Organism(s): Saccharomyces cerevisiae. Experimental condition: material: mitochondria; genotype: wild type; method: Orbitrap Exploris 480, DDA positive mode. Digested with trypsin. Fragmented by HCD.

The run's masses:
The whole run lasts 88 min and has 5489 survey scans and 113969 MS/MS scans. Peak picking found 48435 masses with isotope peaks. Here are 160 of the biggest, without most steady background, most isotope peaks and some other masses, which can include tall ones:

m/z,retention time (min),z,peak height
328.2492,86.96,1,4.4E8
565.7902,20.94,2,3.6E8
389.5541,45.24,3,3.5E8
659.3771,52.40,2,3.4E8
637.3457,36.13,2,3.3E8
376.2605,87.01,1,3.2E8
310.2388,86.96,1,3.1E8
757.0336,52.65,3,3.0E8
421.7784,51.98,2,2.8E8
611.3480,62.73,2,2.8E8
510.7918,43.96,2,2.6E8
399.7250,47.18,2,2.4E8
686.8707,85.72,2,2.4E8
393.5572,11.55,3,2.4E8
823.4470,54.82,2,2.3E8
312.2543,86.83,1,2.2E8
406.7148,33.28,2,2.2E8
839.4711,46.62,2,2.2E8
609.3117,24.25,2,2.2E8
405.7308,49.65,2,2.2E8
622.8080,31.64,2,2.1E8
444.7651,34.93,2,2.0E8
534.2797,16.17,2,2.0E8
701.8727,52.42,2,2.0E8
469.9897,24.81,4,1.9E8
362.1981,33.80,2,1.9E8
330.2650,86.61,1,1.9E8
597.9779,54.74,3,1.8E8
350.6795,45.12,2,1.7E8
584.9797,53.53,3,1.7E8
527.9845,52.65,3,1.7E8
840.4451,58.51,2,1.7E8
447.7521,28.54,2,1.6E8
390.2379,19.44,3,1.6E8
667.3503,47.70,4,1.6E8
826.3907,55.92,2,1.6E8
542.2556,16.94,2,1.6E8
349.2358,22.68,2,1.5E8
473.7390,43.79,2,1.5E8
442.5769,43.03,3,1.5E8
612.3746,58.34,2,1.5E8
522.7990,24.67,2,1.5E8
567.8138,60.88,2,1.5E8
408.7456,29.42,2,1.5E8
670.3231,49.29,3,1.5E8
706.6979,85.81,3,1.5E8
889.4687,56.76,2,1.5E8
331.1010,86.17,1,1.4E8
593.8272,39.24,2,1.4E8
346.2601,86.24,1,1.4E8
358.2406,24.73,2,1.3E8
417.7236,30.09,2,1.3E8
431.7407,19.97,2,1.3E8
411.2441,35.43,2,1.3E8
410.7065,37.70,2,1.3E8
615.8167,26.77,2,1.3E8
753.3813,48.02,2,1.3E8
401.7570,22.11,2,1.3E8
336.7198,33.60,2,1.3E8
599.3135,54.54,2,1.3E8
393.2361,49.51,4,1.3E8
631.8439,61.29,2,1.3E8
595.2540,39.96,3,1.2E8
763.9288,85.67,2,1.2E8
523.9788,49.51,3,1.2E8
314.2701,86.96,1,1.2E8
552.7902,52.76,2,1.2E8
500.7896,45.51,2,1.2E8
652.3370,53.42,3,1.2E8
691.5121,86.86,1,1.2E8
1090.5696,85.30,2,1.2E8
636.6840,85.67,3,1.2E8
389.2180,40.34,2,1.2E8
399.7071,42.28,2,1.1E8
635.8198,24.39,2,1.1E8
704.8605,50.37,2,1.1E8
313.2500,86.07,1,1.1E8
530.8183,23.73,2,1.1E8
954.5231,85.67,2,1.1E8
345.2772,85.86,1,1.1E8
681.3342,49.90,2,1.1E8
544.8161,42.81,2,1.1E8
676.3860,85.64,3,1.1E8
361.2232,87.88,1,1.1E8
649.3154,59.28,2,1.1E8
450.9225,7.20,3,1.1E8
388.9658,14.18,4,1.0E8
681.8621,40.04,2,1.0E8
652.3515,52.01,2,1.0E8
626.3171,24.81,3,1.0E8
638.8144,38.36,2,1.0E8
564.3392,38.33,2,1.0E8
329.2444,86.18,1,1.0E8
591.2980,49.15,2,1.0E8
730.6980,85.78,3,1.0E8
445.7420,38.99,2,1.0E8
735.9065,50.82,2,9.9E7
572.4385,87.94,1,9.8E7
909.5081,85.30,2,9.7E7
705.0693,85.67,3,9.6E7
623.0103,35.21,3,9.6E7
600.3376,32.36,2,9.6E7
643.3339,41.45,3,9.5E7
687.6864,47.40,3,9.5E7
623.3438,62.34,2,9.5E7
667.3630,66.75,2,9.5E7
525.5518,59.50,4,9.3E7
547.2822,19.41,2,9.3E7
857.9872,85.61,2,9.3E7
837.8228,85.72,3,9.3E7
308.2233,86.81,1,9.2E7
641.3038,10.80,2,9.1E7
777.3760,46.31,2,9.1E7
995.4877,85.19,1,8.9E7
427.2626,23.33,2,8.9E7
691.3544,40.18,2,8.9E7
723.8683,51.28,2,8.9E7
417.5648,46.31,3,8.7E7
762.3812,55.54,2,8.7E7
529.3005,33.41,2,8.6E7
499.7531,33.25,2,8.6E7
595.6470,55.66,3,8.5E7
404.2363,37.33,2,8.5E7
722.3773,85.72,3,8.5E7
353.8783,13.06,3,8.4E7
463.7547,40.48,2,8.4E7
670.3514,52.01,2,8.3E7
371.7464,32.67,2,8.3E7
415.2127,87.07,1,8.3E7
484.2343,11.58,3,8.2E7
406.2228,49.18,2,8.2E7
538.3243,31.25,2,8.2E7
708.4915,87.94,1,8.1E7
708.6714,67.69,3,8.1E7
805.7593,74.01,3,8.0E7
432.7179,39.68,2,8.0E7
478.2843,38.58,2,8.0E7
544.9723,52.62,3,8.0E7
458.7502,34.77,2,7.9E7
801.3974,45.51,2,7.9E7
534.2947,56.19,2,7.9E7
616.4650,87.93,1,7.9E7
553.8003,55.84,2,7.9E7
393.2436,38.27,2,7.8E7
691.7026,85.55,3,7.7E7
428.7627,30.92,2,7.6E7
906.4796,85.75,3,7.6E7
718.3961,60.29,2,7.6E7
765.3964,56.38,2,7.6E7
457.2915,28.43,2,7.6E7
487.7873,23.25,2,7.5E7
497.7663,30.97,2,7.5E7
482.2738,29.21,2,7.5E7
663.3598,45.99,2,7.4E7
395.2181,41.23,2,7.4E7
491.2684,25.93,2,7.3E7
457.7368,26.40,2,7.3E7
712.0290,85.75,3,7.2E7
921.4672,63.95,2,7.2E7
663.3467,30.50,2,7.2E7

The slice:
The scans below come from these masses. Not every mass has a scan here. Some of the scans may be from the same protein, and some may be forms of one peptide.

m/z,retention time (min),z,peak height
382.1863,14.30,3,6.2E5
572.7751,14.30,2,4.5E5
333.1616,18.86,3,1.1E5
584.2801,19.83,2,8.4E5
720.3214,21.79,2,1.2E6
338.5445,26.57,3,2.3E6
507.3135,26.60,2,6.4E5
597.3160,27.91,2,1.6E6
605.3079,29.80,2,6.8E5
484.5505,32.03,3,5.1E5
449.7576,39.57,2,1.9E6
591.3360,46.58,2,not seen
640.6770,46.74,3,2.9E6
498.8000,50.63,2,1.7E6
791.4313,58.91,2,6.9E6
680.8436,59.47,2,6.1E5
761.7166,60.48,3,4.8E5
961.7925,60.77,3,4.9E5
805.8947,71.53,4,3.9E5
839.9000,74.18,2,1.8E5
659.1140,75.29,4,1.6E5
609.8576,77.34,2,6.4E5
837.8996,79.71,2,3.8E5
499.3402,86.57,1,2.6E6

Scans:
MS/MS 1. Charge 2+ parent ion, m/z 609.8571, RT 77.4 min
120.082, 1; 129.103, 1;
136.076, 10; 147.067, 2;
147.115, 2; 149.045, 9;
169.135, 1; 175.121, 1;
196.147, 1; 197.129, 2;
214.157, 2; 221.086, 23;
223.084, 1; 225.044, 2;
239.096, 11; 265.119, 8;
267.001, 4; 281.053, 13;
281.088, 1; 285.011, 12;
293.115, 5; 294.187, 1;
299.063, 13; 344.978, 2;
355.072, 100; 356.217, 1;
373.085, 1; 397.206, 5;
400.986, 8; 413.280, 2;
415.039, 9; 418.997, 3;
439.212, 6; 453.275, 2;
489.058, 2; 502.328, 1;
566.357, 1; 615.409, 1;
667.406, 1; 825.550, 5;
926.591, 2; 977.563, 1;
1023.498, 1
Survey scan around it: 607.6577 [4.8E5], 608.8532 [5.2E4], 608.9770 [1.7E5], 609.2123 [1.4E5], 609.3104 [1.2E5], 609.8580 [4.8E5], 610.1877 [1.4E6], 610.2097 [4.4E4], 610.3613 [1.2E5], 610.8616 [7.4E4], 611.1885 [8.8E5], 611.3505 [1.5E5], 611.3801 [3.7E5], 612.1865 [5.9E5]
Rank 1: YETPLIELLK
Assignment confidence: 0.90
What each peak is: y1-H2O (129.103), imm(Y) (136.076), y1 (147.115), a2 (265.119), b2 (293.115), y7^2 (413.280), y4 (502.328), y5 (615.409), y7 (825.550), y8 (926.591)

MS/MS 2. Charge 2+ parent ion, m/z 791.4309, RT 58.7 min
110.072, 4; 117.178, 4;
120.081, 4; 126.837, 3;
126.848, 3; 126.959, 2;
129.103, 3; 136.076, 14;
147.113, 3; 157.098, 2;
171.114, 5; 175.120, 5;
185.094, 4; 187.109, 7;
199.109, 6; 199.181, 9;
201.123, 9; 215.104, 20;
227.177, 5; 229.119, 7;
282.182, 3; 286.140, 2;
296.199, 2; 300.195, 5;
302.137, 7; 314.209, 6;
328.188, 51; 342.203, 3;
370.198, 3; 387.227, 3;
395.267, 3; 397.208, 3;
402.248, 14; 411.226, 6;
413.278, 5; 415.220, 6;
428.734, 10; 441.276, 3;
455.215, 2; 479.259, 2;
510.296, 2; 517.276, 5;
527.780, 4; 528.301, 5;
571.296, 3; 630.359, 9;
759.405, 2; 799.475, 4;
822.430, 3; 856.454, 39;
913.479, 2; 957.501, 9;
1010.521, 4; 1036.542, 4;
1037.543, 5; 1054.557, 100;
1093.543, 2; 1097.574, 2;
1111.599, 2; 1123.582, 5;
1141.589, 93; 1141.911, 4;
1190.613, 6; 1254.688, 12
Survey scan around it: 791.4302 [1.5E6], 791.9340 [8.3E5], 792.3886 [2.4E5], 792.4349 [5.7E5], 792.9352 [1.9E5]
Rank 1: VDLISPTPELDLNR
Assignment confidence: 0.99
What each peak is: internal SP-CO (157.098), internal PT-CO (171.114), y1 (175.120), internal SP (185.094), a2 (187.109), internal PT (199.109), internal LI-CO (199.181), internal IS (201.123), b2 (215.104), internal LI (227.177), internal DL (229.119), internal SPT (286.140), internal LIS-H2O (296.199), a3 (300.195), internal LIS (314.209), b3 (328.188), internal DLI (342.203), y3 (402.248), a4 (413.278), y7^2 (428.734), b4 (441.276), internal PELD (455.215), y8^2 (479.259), b5-H2O (510.296), y4 (517.276), y9^2 (527.780), b5 (528.301), y10^2 (571.296), y5 (630.359), y6 (759.405), y7 (856.454), y8 (957.501), y9-H2O (1036.542), y9-NH3 (1037.543), y9 (1054.557), y10-H2O (1123.582), y10 (1141.589), y11 (1254.688)

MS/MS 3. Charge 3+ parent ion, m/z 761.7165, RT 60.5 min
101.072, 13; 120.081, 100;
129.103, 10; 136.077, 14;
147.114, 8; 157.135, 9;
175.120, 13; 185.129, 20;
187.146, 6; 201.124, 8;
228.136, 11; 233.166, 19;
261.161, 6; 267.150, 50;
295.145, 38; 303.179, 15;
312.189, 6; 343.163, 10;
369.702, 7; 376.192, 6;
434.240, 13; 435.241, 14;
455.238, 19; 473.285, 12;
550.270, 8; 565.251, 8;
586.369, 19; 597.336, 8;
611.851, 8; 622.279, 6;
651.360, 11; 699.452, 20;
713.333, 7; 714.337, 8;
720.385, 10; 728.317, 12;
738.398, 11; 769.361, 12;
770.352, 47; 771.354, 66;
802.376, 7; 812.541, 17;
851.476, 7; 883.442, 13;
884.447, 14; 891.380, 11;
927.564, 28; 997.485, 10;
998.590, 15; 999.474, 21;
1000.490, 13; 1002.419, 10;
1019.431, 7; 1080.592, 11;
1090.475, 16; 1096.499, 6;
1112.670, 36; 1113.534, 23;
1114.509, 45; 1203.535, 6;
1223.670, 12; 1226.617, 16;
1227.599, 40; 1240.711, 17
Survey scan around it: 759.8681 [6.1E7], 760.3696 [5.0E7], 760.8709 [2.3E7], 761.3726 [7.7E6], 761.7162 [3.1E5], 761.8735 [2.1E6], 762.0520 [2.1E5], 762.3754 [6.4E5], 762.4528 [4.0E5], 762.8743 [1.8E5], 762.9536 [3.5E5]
Rank 1: RSPNPVSLTQLAQYYDDSTK
Assignment confidence: 0.99
What each peak is: imm(Q) (101.072), y1-H2O (129.103), imm(Y) (136.077), y1 (147.114), b7^2 (369.702), b4 (455.238), y5 (565.251), b11^2 (597.336), b6 (651.360), b7-H2O (720.385), y6 (728.317), b7 (738.398), b8 (851.476), y7 (891.380), y8-NH3 (1002.419), y8 (1019.431), b10 (1080.592), y9 (1090.475)

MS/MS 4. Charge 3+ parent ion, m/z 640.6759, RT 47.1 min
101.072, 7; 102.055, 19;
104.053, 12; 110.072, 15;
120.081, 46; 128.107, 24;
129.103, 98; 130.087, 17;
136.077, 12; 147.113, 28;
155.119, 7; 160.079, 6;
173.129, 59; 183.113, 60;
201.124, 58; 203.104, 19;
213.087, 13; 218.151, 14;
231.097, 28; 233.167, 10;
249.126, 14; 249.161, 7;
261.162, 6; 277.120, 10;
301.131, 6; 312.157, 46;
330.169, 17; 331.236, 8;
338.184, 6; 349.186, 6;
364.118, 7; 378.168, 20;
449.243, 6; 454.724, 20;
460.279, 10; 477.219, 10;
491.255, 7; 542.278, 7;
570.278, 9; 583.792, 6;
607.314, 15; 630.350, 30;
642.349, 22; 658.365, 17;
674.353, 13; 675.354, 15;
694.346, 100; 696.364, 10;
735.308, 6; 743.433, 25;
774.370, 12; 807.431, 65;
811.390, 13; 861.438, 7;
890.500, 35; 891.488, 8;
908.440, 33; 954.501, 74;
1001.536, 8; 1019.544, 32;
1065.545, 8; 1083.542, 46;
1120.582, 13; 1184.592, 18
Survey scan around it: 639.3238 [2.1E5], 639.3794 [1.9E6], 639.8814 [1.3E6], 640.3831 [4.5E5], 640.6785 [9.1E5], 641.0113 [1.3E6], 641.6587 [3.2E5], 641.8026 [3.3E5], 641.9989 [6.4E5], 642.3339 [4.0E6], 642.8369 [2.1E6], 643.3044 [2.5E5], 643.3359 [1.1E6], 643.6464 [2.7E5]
Rank 1: RDHAQ[Deamidated]KAISGTYMSLIK
Assignment confidence: 0.20
Other candidates: TENDIVRLSQAM[Oxidation]DVLAK at M+1, probability 0.10; another sequence or form, probability 0.70
More than one peptide fits the precursor and some of the fragments.
What each peak is, assuming the first: imm(M) (104.053), imm(H) (110.072), y1-H2O (129.103), y1-NH3 (130.087), imm(Y) (136.077), y1 (147.113), y9-H2O^2 (491.255), b11^2 (583.792), b14^2 (774.370), b10 (1065.545)

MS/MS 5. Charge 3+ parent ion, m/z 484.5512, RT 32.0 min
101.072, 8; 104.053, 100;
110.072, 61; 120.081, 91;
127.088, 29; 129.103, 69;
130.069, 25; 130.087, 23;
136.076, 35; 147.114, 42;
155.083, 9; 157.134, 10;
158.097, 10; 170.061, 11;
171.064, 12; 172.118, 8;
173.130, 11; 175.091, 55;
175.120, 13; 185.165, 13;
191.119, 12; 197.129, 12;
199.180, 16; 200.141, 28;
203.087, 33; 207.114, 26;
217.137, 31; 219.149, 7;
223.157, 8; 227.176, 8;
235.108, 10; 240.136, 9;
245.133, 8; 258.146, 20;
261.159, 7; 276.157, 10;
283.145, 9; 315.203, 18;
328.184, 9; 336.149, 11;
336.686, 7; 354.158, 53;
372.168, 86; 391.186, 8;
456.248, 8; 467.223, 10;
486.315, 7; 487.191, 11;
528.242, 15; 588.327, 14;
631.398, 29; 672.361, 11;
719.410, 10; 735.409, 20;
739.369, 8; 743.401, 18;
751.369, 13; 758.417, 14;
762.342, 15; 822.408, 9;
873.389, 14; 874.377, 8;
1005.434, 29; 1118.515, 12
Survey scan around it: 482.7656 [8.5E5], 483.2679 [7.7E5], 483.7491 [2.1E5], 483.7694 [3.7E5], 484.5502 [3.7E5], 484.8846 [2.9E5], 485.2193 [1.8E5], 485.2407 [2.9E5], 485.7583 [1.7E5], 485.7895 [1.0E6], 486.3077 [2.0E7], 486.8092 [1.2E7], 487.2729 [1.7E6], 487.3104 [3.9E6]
Rank 1: MAMLDQSFHDEK
Assignment confidence: 0.99
What each peak is: imm(Q) (101.072), imm(M) (104.053), imm(H) (110.072), imm(F) (120.081), y1-H2O (129.103), y2-NH3^2 (130.069), y1-NH3 (130.087), y1 (147.114), a2 (175.091), b2 (203.087), internal SF-CO (207.114), internal ML-CO (217.137), internal SF (235.108), internal ML (245.133), y2-H2O (258.146), y2 (276.157), internal SFH-H2O (354.158), internal SFH (372.168), y3 (391.186), y4 (528.242), y6 (762.342), y7-NH3 (873.389), y8 (1005.434), y9 (1118.515)

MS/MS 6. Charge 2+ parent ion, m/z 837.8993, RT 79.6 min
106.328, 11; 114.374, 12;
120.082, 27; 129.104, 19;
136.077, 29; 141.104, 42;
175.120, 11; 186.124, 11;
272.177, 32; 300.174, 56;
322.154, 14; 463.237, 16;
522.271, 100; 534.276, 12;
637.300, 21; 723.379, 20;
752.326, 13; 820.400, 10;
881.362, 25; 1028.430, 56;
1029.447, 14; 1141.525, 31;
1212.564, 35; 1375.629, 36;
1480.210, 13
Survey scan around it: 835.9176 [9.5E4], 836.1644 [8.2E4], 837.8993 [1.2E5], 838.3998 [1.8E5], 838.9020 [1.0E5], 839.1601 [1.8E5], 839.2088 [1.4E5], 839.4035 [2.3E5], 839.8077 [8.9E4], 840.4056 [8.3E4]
Rank 1: IWYALFEDDPYSR
Assignment confidence: 0.99
What each peak is: imm(F) (120.082), imm(Y) (136.077), y1 (175.120), a2 (272.177), b2 (300.174), b3 (463.237), y4 (522.271), b4 (534.276), y5 (637.300), y6 (752.326), y7 (881.362), y8 (1028.430), y9 (1141.525), y10 (1212.564), y11 (1375.629)

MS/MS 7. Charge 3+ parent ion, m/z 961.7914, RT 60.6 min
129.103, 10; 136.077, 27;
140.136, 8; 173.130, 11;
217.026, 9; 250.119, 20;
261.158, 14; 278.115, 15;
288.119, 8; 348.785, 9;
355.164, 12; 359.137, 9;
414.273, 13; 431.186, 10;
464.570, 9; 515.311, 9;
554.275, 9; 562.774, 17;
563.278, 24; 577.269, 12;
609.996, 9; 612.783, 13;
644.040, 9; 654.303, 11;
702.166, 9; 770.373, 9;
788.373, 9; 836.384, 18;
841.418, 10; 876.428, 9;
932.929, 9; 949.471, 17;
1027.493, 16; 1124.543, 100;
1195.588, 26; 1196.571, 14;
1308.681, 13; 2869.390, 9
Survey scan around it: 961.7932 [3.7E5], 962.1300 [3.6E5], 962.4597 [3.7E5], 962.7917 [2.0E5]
Rank 1: NYSDKDIIGM[Oxidation]ATYSIAPGEAAQYFNK
Assignment confidence: 0.90
What each peak is: y1-H2O (129.103), imm(Y) (136.077), a2 (250.119), y2 (261.158), b2 (278.115), internal APGE (355.164), y10^2 (562.774), b10^2 (577.269), b11^2 (612.783), b12-H2O^2 (654.303), b7 (836.384), y7 (841.418), b8 (949.471), y9 (1027.493), y10 (1124.543), y11 (1195.588), y12 (1308.681)

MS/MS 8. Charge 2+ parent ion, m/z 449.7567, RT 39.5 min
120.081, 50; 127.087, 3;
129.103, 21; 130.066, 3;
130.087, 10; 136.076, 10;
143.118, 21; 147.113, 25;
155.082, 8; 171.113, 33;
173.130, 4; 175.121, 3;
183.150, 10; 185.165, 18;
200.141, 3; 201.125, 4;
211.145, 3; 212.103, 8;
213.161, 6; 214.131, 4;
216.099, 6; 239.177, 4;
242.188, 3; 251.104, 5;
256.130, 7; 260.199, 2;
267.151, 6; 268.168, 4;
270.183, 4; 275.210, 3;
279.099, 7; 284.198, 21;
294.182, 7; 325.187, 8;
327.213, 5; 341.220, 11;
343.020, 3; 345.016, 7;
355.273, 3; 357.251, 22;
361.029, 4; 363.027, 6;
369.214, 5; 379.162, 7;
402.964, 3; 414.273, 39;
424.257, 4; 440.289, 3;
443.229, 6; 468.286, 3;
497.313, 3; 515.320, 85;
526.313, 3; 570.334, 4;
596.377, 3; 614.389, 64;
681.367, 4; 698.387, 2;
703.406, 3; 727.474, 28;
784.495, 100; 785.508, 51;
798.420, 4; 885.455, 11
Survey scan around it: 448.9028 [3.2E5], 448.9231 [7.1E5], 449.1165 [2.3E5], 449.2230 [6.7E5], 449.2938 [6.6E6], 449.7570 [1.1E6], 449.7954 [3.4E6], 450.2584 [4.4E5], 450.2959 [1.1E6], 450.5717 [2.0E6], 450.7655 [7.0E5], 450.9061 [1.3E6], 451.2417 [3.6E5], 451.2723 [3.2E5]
Rank 1: ISQYLFK
Assignment confidence: 0.90
What each peak is: imm(F) (120.081), y1-H2O (129.103), y1-NH3 (130.087), imm(Y) (136.076), y1 (147.113), a2 (173.130), b2 (201.125), y2 (294.182), y4 (570.334), y5-NH3 (681.367), y5 (698.387)
Likely interfering peptide: LGLVTGPIK (2+, m/z 449.29): b2 (171.113), y2 (260.199), b3 (284.198), y3 (357.251), y4 (414.273), y5 (515.320), y6 (614.389), y7 (727.474), y8 (784.495)

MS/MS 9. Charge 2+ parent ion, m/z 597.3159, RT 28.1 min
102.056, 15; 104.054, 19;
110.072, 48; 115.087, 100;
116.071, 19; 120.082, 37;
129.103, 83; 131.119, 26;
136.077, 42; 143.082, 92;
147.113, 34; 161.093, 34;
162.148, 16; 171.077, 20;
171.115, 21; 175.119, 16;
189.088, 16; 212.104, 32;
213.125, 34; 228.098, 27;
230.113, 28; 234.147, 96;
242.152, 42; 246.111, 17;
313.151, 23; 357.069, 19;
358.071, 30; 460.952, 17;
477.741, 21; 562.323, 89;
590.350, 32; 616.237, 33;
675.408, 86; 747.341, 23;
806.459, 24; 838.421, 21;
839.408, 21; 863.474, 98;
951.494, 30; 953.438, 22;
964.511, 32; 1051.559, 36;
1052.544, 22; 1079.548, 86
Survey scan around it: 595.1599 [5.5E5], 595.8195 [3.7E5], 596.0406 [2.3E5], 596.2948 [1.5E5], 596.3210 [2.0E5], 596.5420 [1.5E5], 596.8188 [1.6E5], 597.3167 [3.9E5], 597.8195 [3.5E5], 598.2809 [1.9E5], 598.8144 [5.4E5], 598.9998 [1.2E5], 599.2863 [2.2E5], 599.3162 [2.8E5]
Rank 1: AASTGMISQISK
Assignment confidence: 0.99
What each peak is: imm(M) (104.054), a2 (115.087), y1-H2O (129.103), b2 (143.082), y1 (147.113), internal ST-CO (161.093), internal ST-H2O (171.077), internal ST (189.088), b3-H2O (212.104), internal STG-H2O (228.098), b3 (230.113), y2 (234.147), internal QI (242.152), internal STG (246.111), b4-H2O (313.151), y5 (562.323), y6 (675.408), y7 (806.459), y8 (863.474), y9 (964.511), y10 (1051.559)

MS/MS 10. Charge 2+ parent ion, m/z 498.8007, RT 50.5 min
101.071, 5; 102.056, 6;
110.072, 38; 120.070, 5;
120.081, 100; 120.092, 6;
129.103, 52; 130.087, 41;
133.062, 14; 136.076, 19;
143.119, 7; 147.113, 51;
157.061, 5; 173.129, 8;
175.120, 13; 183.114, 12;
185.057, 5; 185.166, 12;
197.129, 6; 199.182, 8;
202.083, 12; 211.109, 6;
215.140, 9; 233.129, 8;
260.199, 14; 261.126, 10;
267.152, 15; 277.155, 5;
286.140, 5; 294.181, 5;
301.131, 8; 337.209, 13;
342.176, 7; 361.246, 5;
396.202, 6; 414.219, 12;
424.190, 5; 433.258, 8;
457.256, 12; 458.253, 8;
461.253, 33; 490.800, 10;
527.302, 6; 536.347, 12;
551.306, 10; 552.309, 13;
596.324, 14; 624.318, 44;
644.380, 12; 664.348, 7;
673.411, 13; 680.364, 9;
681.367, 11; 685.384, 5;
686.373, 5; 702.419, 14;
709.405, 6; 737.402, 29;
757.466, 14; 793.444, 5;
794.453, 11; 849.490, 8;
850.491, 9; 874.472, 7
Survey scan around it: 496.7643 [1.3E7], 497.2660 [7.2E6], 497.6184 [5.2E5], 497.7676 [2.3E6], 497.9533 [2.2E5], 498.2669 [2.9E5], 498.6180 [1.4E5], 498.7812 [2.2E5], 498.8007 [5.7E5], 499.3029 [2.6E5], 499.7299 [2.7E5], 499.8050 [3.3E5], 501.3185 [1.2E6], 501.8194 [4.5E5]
Rank 1: [Gln->pyro-Glu]-QVIHYIIK
Assignment confidence: 0.99
What each peak is: imm(Q) (101.071), imm(H) (110.072), y1-H2O (129.103), y1-NH3 (130.087), imm(Y) (136.076), y1 (147.113), a2 (183.114), b2 (211.109), y2 (260.199), y5^2 (337.209), internal IHY (414.219), a4 (433.258), b4 (461.253), internal IHYI (527.302), y4 (536.347), a5 (596.324), b5 (624.318), y5 (673.411), a6 (709.405), b6 (737.402), b7 (850.491)

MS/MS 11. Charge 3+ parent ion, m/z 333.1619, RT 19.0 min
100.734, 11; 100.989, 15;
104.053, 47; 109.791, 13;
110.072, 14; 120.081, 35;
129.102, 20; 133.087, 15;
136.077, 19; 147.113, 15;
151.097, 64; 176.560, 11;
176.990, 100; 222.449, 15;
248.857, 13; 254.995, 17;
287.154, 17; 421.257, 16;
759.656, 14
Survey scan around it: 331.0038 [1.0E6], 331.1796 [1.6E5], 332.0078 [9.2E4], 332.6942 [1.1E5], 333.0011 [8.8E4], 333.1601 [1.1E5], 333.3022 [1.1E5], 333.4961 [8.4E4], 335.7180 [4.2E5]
Rank 1: no reliable match

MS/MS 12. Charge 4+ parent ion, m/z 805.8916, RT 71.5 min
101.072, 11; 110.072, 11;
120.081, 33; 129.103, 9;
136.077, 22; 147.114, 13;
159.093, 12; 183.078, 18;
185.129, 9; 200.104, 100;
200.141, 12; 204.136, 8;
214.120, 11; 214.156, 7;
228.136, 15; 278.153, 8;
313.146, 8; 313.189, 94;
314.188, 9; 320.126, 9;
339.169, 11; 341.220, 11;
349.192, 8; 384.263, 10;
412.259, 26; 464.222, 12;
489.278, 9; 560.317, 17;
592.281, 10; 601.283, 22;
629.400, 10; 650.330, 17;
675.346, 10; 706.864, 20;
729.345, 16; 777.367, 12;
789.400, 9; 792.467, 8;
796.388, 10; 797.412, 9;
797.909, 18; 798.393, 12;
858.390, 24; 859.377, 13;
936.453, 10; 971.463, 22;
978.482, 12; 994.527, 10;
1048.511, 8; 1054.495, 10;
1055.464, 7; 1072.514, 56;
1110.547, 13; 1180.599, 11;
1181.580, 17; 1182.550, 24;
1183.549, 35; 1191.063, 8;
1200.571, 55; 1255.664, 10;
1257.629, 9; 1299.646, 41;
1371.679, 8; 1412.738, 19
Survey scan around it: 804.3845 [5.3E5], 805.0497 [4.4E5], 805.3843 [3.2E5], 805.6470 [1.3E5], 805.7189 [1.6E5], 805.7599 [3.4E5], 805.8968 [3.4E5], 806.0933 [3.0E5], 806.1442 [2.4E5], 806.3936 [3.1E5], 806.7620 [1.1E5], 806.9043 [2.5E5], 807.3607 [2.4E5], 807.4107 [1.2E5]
Rank 1: not identified

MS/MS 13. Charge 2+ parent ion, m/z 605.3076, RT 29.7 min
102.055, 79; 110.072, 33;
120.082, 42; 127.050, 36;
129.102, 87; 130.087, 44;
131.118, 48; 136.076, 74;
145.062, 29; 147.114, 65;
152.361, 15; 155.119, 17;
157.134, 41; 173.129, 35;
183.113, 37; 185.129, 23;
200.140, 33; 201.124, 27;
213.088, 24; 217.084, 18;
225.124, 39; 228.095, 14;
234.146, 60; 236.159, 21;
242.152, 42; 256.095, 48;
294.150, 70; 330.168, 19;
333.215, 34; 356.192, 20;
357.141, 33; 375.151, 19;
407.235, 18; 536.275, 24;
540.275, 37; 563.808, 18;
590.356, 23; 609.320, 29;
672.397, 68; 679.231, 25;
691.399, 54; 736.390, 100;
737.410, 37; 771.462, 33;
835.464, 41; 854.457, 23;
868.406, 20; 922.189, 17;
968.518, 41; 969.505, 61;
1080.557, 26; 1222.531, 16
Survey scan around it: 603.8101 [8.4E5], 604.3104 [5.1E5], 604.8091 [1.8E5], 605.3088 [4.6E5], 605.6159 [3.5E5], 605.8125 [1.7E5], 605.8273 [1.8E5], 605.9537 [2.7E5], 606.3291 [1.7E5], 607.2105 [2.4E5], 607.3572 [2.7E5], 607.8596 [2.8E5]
Rank 1: GSETVSIEIM[Oxidation]K
Assignment confidence: 0.99
What each peak is: imm(E) (102.055), b2-H2O (127.050), y1-H2O (129.102), y1-NH3 (130.087), b2 (145.062), y1 (147.114), b3-H2O (256.095), y2 (294.150), internal ETV (330.168), b4-H2O (357.141), b4 (375.151), y3 (407.235), y4 (536.275), y6-CH4SO (672.397), y6 (736.390), y7-CH4SO (771.462), y7 (835.464)

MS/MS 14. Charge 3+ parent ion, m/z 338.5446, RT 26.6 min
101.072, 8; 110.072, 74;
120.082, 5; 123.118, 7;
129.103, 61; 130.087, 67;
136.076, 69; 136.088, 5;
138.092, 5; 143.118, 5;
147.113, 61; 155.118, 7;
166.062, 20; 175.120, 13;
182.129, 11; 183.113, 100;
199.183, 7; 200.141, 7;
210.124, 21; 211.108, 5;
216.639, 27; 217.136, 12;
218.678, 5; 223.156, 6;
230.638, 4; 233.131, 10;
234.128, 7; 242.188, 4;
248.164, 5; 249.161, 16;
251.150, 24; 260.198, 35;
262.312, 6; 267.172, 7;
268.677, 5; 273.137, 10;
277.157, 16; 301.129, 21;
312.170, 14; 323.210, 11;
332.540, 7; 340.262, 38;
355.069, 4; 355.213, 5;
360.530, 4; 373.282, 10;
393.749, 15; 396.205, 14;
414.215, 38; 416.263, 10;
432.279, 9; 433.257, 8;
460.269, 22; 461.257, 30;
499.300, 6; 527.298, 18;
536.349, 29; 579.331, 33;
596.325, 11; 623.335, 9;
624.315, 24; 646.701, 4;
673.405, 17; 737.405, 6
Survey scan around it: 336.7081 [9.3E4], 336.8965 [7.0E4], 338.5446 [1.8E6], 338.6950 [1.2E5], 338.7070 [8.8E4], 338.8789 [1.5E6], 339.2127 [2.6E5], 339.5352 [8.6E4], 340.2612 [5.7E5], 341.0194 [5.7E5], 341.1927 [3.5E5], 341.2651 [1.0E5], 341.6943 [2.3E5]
Against scan 10, the neutral mass is about 17.03 Da heavier. Shared peaks include scan 10's y1, y2, y4 and y5.
Rank 1: QVIHYIIK
Assignment confidence: 0.99
What each peak is: a1 (101.072), imm(H) (110.072), y1-H2O (129.103), y1-NH3 (130.087), imm(Y) (136.076), y1 (147.113), a2 (200.141), b2-H2O (210.124), b2-NH3 (211.108), internal IH-CO (223.156), b4-H2O^2 (230.638), y2-H2O (242.188), internal YI-CO (249.161), internal IH (251.150), y2 (260.198), y4^2 (268.677), internal HY-CO (273.137), internal YI (277.157), internal HY (301.129), b5-H2O^2 (312.170), b3-H2O (323.210), prec-H2O^3 (332.540), y3 (373.282), y6^2 (393.749), internal IHY (414.215), b4-H2O (460.269), internal IHYI (527.298), y4 (536.349), b5-H2O (623.335), b5-NH3 (624.315), y5 (673.405), b6-NH3 (737.405)

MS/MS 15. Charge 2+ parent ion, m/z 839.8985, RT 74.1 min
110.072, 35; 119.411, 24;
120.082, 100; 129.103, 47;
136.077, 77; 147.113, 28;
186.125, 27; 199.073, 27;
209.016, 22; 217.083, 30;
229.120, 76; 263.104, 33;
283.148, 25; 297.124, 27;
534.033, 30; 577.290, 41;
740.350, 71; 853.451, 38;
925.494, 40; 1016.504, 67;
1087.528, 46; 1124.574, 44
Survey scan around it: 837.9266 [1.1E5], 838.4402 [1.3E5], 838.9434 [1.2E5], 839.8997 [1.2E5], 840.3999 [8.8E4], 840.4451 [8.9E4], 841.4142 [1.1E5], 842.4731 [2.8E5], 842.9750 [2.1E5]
Rank 1: LDTDFAYLYSDLDK
Assignment confidence: 0.90
What each peak is: imm(F) (120.082), y1-H2O (129.103), imm(Y) (136.077), y1 (147.113), internal DT-H2O (199.073), internal DT (217.083), b2 (229.120), internal DF (263.104), y5 (577.290), y6 (740.350), y7 (853.451), y8 (1016.504), y9 (1087.528)

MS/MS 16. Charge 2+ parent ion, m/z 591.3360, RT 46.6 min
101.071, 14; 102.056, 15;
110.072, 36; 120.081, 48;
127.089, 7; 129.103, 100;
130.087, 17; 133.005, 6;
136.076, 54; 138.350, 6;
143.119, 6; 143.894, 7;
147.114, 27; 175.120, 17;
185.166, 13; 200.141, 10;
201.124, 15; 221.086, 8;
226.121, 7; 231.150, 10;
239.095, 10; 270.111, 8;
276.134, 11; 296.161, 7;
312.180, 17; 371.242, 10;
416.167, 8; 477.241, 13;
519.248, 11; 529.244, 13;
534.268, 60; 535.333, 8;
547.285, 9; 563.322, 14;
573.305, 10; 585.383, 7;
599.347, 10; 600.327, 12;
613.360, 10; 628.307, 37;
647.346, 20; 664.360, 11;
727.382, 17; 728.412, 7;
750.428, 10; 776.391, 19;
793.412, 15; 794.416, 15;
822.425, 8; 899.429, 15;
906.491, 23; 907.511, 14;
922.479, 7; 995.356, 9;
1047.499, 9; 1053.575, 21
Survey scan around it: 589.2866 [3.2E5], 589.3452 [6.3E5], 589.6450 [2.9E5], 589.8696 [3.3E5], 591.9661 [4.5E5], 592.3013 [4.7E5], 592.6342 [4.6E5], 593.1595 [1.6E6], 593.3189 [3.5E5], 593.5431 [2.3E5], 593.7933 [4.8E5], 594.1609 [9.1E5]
Rank 1: KFLEEFQLK
Assignment confidence: 0.99
What each peak is: imm(Q) (101.071), imm(E) (102.056), imm(F) (120.081), y1-H2O (129.103), y1-NH3 (130.087), y1 (147.114), b3-H2O (371.242), internal FLEE (519.248), y4 (535.333), b5 (647.346), y5 (664.360), b6-H2O (776.391), y6 (793.412), b6 (794.416), y7 (906.491), b7 (922.479), y8 (1053.575)

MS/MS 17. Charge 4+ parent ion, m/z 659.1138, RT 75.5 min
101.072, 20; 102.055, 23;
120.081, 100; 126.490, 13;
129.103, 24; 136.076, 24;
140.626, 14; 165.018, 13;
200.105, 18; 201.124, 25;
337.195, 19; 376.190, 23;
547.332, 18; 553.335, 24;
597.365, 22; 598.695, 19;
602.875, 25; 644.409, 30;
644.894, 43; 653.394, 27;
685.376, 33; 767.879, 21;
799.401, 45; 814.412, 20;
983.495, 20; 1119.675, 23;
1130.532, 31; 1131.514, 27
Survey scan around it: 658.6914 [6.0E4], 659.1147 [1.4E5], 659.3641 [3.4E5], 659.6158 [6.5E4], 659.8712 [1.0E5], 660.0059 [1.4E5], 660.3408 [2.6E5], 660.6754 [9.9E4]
Rank 1: KGLEKPEPIIVTVVSNDESYLFR
Assignment confidence: 0.90
What each peak is: imm(E) (102.055), imm(F) (120.081), imm(Y) (136.076), b10^2 (553.335), b11^2 (602.875), b12-NH3^2 (644.894), b6 (653.394), y5 (685.376), y6 (814.412), y9 (1130.532)

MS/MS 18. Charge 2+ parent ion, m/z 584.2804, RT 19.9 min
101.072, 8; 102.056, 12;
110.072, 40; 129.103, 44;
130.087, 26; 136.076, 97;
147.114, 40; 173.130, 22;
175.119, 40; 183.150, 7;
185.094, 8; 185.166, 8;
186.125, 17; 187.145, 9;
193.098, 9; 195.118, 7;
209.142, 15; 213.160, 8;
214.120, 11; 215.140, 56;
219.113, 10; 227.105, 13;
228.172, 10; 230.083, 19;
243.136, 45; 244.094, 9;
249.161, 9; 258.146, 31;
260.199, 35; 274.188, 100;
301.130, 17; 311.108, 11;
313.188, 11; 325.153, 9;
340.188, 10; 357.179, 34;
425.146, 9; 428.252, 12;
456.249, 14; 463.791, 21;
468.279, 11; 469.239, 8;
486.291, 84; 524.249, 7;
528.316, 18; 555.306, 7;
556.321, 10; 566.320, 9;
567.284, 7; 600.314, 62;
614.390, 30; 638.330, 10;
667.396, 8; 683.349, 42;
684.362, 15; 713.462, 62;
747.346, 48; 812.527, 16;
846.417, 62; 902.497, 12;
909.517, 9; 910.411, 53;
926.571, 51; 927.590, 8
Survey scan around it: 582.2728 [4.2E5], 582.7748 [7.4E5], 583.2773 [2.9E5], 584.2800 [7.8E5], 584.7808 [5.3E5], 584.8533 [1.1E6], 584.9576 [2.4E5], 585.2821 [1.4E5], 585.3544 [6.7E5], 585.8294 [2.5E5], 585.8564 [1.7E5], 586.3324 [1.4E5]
Rank 1: SGIYM[Oxidation]NPDVR
Assignment confidence: 0.99
What each peak is: imm(Y) (136.076), y1 (175.119), b3 (258.146), y2 (274.188), y4-NH3 (469.239), y5 (600.314), y6-CH4SO (683.349), y6 (747.346), y7-CH4SO (846.417), y7 (910.411)
Likely interfering peptide: LENVVKPEIK (2+, m/z 584.85): y1 (147.114), b2 (243.136), y2 (260.199), b3 (357.179), b4 (456.249), y4 (486.291), y5 (614.390), y6 (713.462), y7 (812.527), y8 (926.571)

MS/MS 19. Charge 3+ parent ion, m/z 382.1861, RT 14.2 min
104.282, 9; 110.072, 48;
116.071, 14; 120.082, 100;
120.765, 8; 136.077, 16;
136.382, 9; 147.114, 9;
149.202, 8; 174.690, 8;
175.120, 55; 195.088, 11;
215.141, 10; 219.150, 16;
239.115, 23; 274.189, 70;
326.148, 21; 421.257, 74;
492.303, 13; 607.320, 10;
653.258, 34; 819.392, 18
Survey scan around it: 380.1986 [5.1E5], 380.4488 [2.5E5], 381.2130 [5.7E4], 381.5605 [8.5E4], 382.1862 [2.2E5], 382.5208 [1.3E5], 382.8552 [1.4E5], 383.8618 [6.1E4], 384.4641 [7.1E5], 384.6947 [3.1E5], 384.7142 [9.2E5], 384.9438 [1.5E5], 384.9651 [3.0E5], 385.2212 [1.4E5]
Rank 1: STHPDDAFVR
Assignment confidence: 0.99
What each peak is: imm(H) (110.072), imm(F) (120.082), y1 (175.120), internal TH (239.115), y2 (274.189), b3 (326.148), y3 (421.257), y5 (607.320), b6 (653.258)

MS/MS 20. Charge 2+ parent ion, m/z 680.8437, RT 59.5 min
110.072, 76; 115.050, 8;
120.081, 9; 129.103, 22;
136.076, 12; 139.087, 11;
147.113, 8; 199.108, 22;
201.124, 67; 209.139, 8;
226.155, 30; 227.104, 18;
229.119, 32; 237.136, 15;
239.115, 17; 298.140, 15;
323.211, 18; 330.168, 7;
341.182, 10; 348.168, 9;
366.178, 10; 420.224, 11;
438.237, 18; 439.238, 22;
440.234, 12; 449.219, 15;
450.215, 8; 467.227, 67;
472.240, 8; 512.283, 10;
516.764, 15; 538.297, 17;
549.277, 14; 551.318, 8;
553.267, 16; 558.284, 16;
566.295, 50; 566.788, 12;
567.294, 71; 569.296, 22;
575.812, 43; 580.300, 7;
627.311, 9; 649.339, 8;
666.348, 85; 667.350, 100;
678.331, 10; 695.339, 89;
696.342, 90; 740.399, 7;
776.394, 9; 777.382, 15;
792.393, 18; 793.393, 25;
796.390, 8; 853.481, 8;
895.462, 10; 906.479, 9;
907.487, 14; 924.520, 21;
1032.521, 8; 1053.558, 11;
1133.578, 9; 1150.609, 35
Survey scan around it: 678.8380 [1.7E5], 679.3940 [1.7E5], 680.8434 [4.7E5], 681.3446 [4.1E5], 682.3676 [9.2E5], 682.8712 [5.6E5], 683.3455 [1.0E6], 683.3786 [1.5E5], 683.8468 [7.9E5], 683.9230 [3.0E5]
Rank 1: unidentified

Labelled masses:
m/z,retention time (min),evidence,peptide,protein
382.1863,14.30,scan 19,STHPDDAFVR,OCT1
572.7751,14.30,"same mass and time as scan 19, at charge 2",STHPDDAFVR,OCT1
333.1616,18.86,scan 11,unknown,-
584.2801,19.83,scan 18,SGIYM[Oxidation]NPDVR,OCT1
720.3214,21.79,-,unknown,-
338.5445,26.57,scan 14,QVIHYIIK,MPC3
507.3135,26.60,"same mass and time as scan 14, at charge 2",QVIHYIIK,MPC3
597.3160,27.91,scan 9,AASTGMISQISK,MRS4
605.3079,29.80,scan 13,GSETVSIEIM[Oxidation]K,MRS4
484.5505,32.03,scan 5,MAMLDQSFHDEK,OCT1
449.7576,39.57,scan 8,ISQYLFK,OCT1
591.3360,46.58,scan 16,KFLEEFQLK,YML6
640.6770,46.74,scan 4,RDHAQ[Deamidated]KAISGTYMSLIK (only a guess),"ERG11, if the peptide is right"
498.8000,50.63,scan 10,[Gln->pyro-Glu]-QVIHYIIK,MPC3
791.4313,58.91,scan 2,VDLISPTPELDLNR,YML6
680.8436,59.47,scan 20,unknown,-
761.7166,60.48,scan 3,RSPNPVSLTQLAQYYDDSTK,PKP2
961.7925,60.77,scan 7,NYSDKDIIGM[Oxidation]ATYSIAPGEAAQYFNK,COX11
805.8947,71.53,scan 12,unknown,-
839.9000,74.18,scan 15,LDTDFAYLYSDLDK,ERG11
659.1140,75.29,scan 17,KGLEKPEPIIVTVVSNDESYLFR,PKP2
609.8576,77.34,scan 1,YETPLIELLK,PKP2
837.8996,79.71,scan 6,IWYALFEDDPYSR,OCT1
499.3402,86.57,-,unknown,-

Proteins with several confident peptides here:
- Scans 1, 3 and 17: 3 peptides of [Pyruvate dehydrogenase (acetyl-transferring)] kinase 2, mitochondrial (PKP2, P53170). These scans cover residues 75-94, 316-338 and 426-435 of its 491 residues.
- Scans 2 and 16: 2 peptides of Large ribosomal subunit protein uL4m (YML6, P51998). These scans cover residues 173-186 and 209-217 of its 286 residues.
- Scans 5, 6, 8, 18 and 19: 5 peptides of Mitochondrial intermediate peptidase (OCT1, P35999). These scans cover residues 65-71, 142-151, 208-217, 642-653 and 711-723 of its 772 residues.
- Scans 9 and 13: 2 peptides of Mitochondrial RNA-splicing protein MRS4 (MRS4, P23500). These scans cover residues 59-70 and 241-251 of its 304 residues.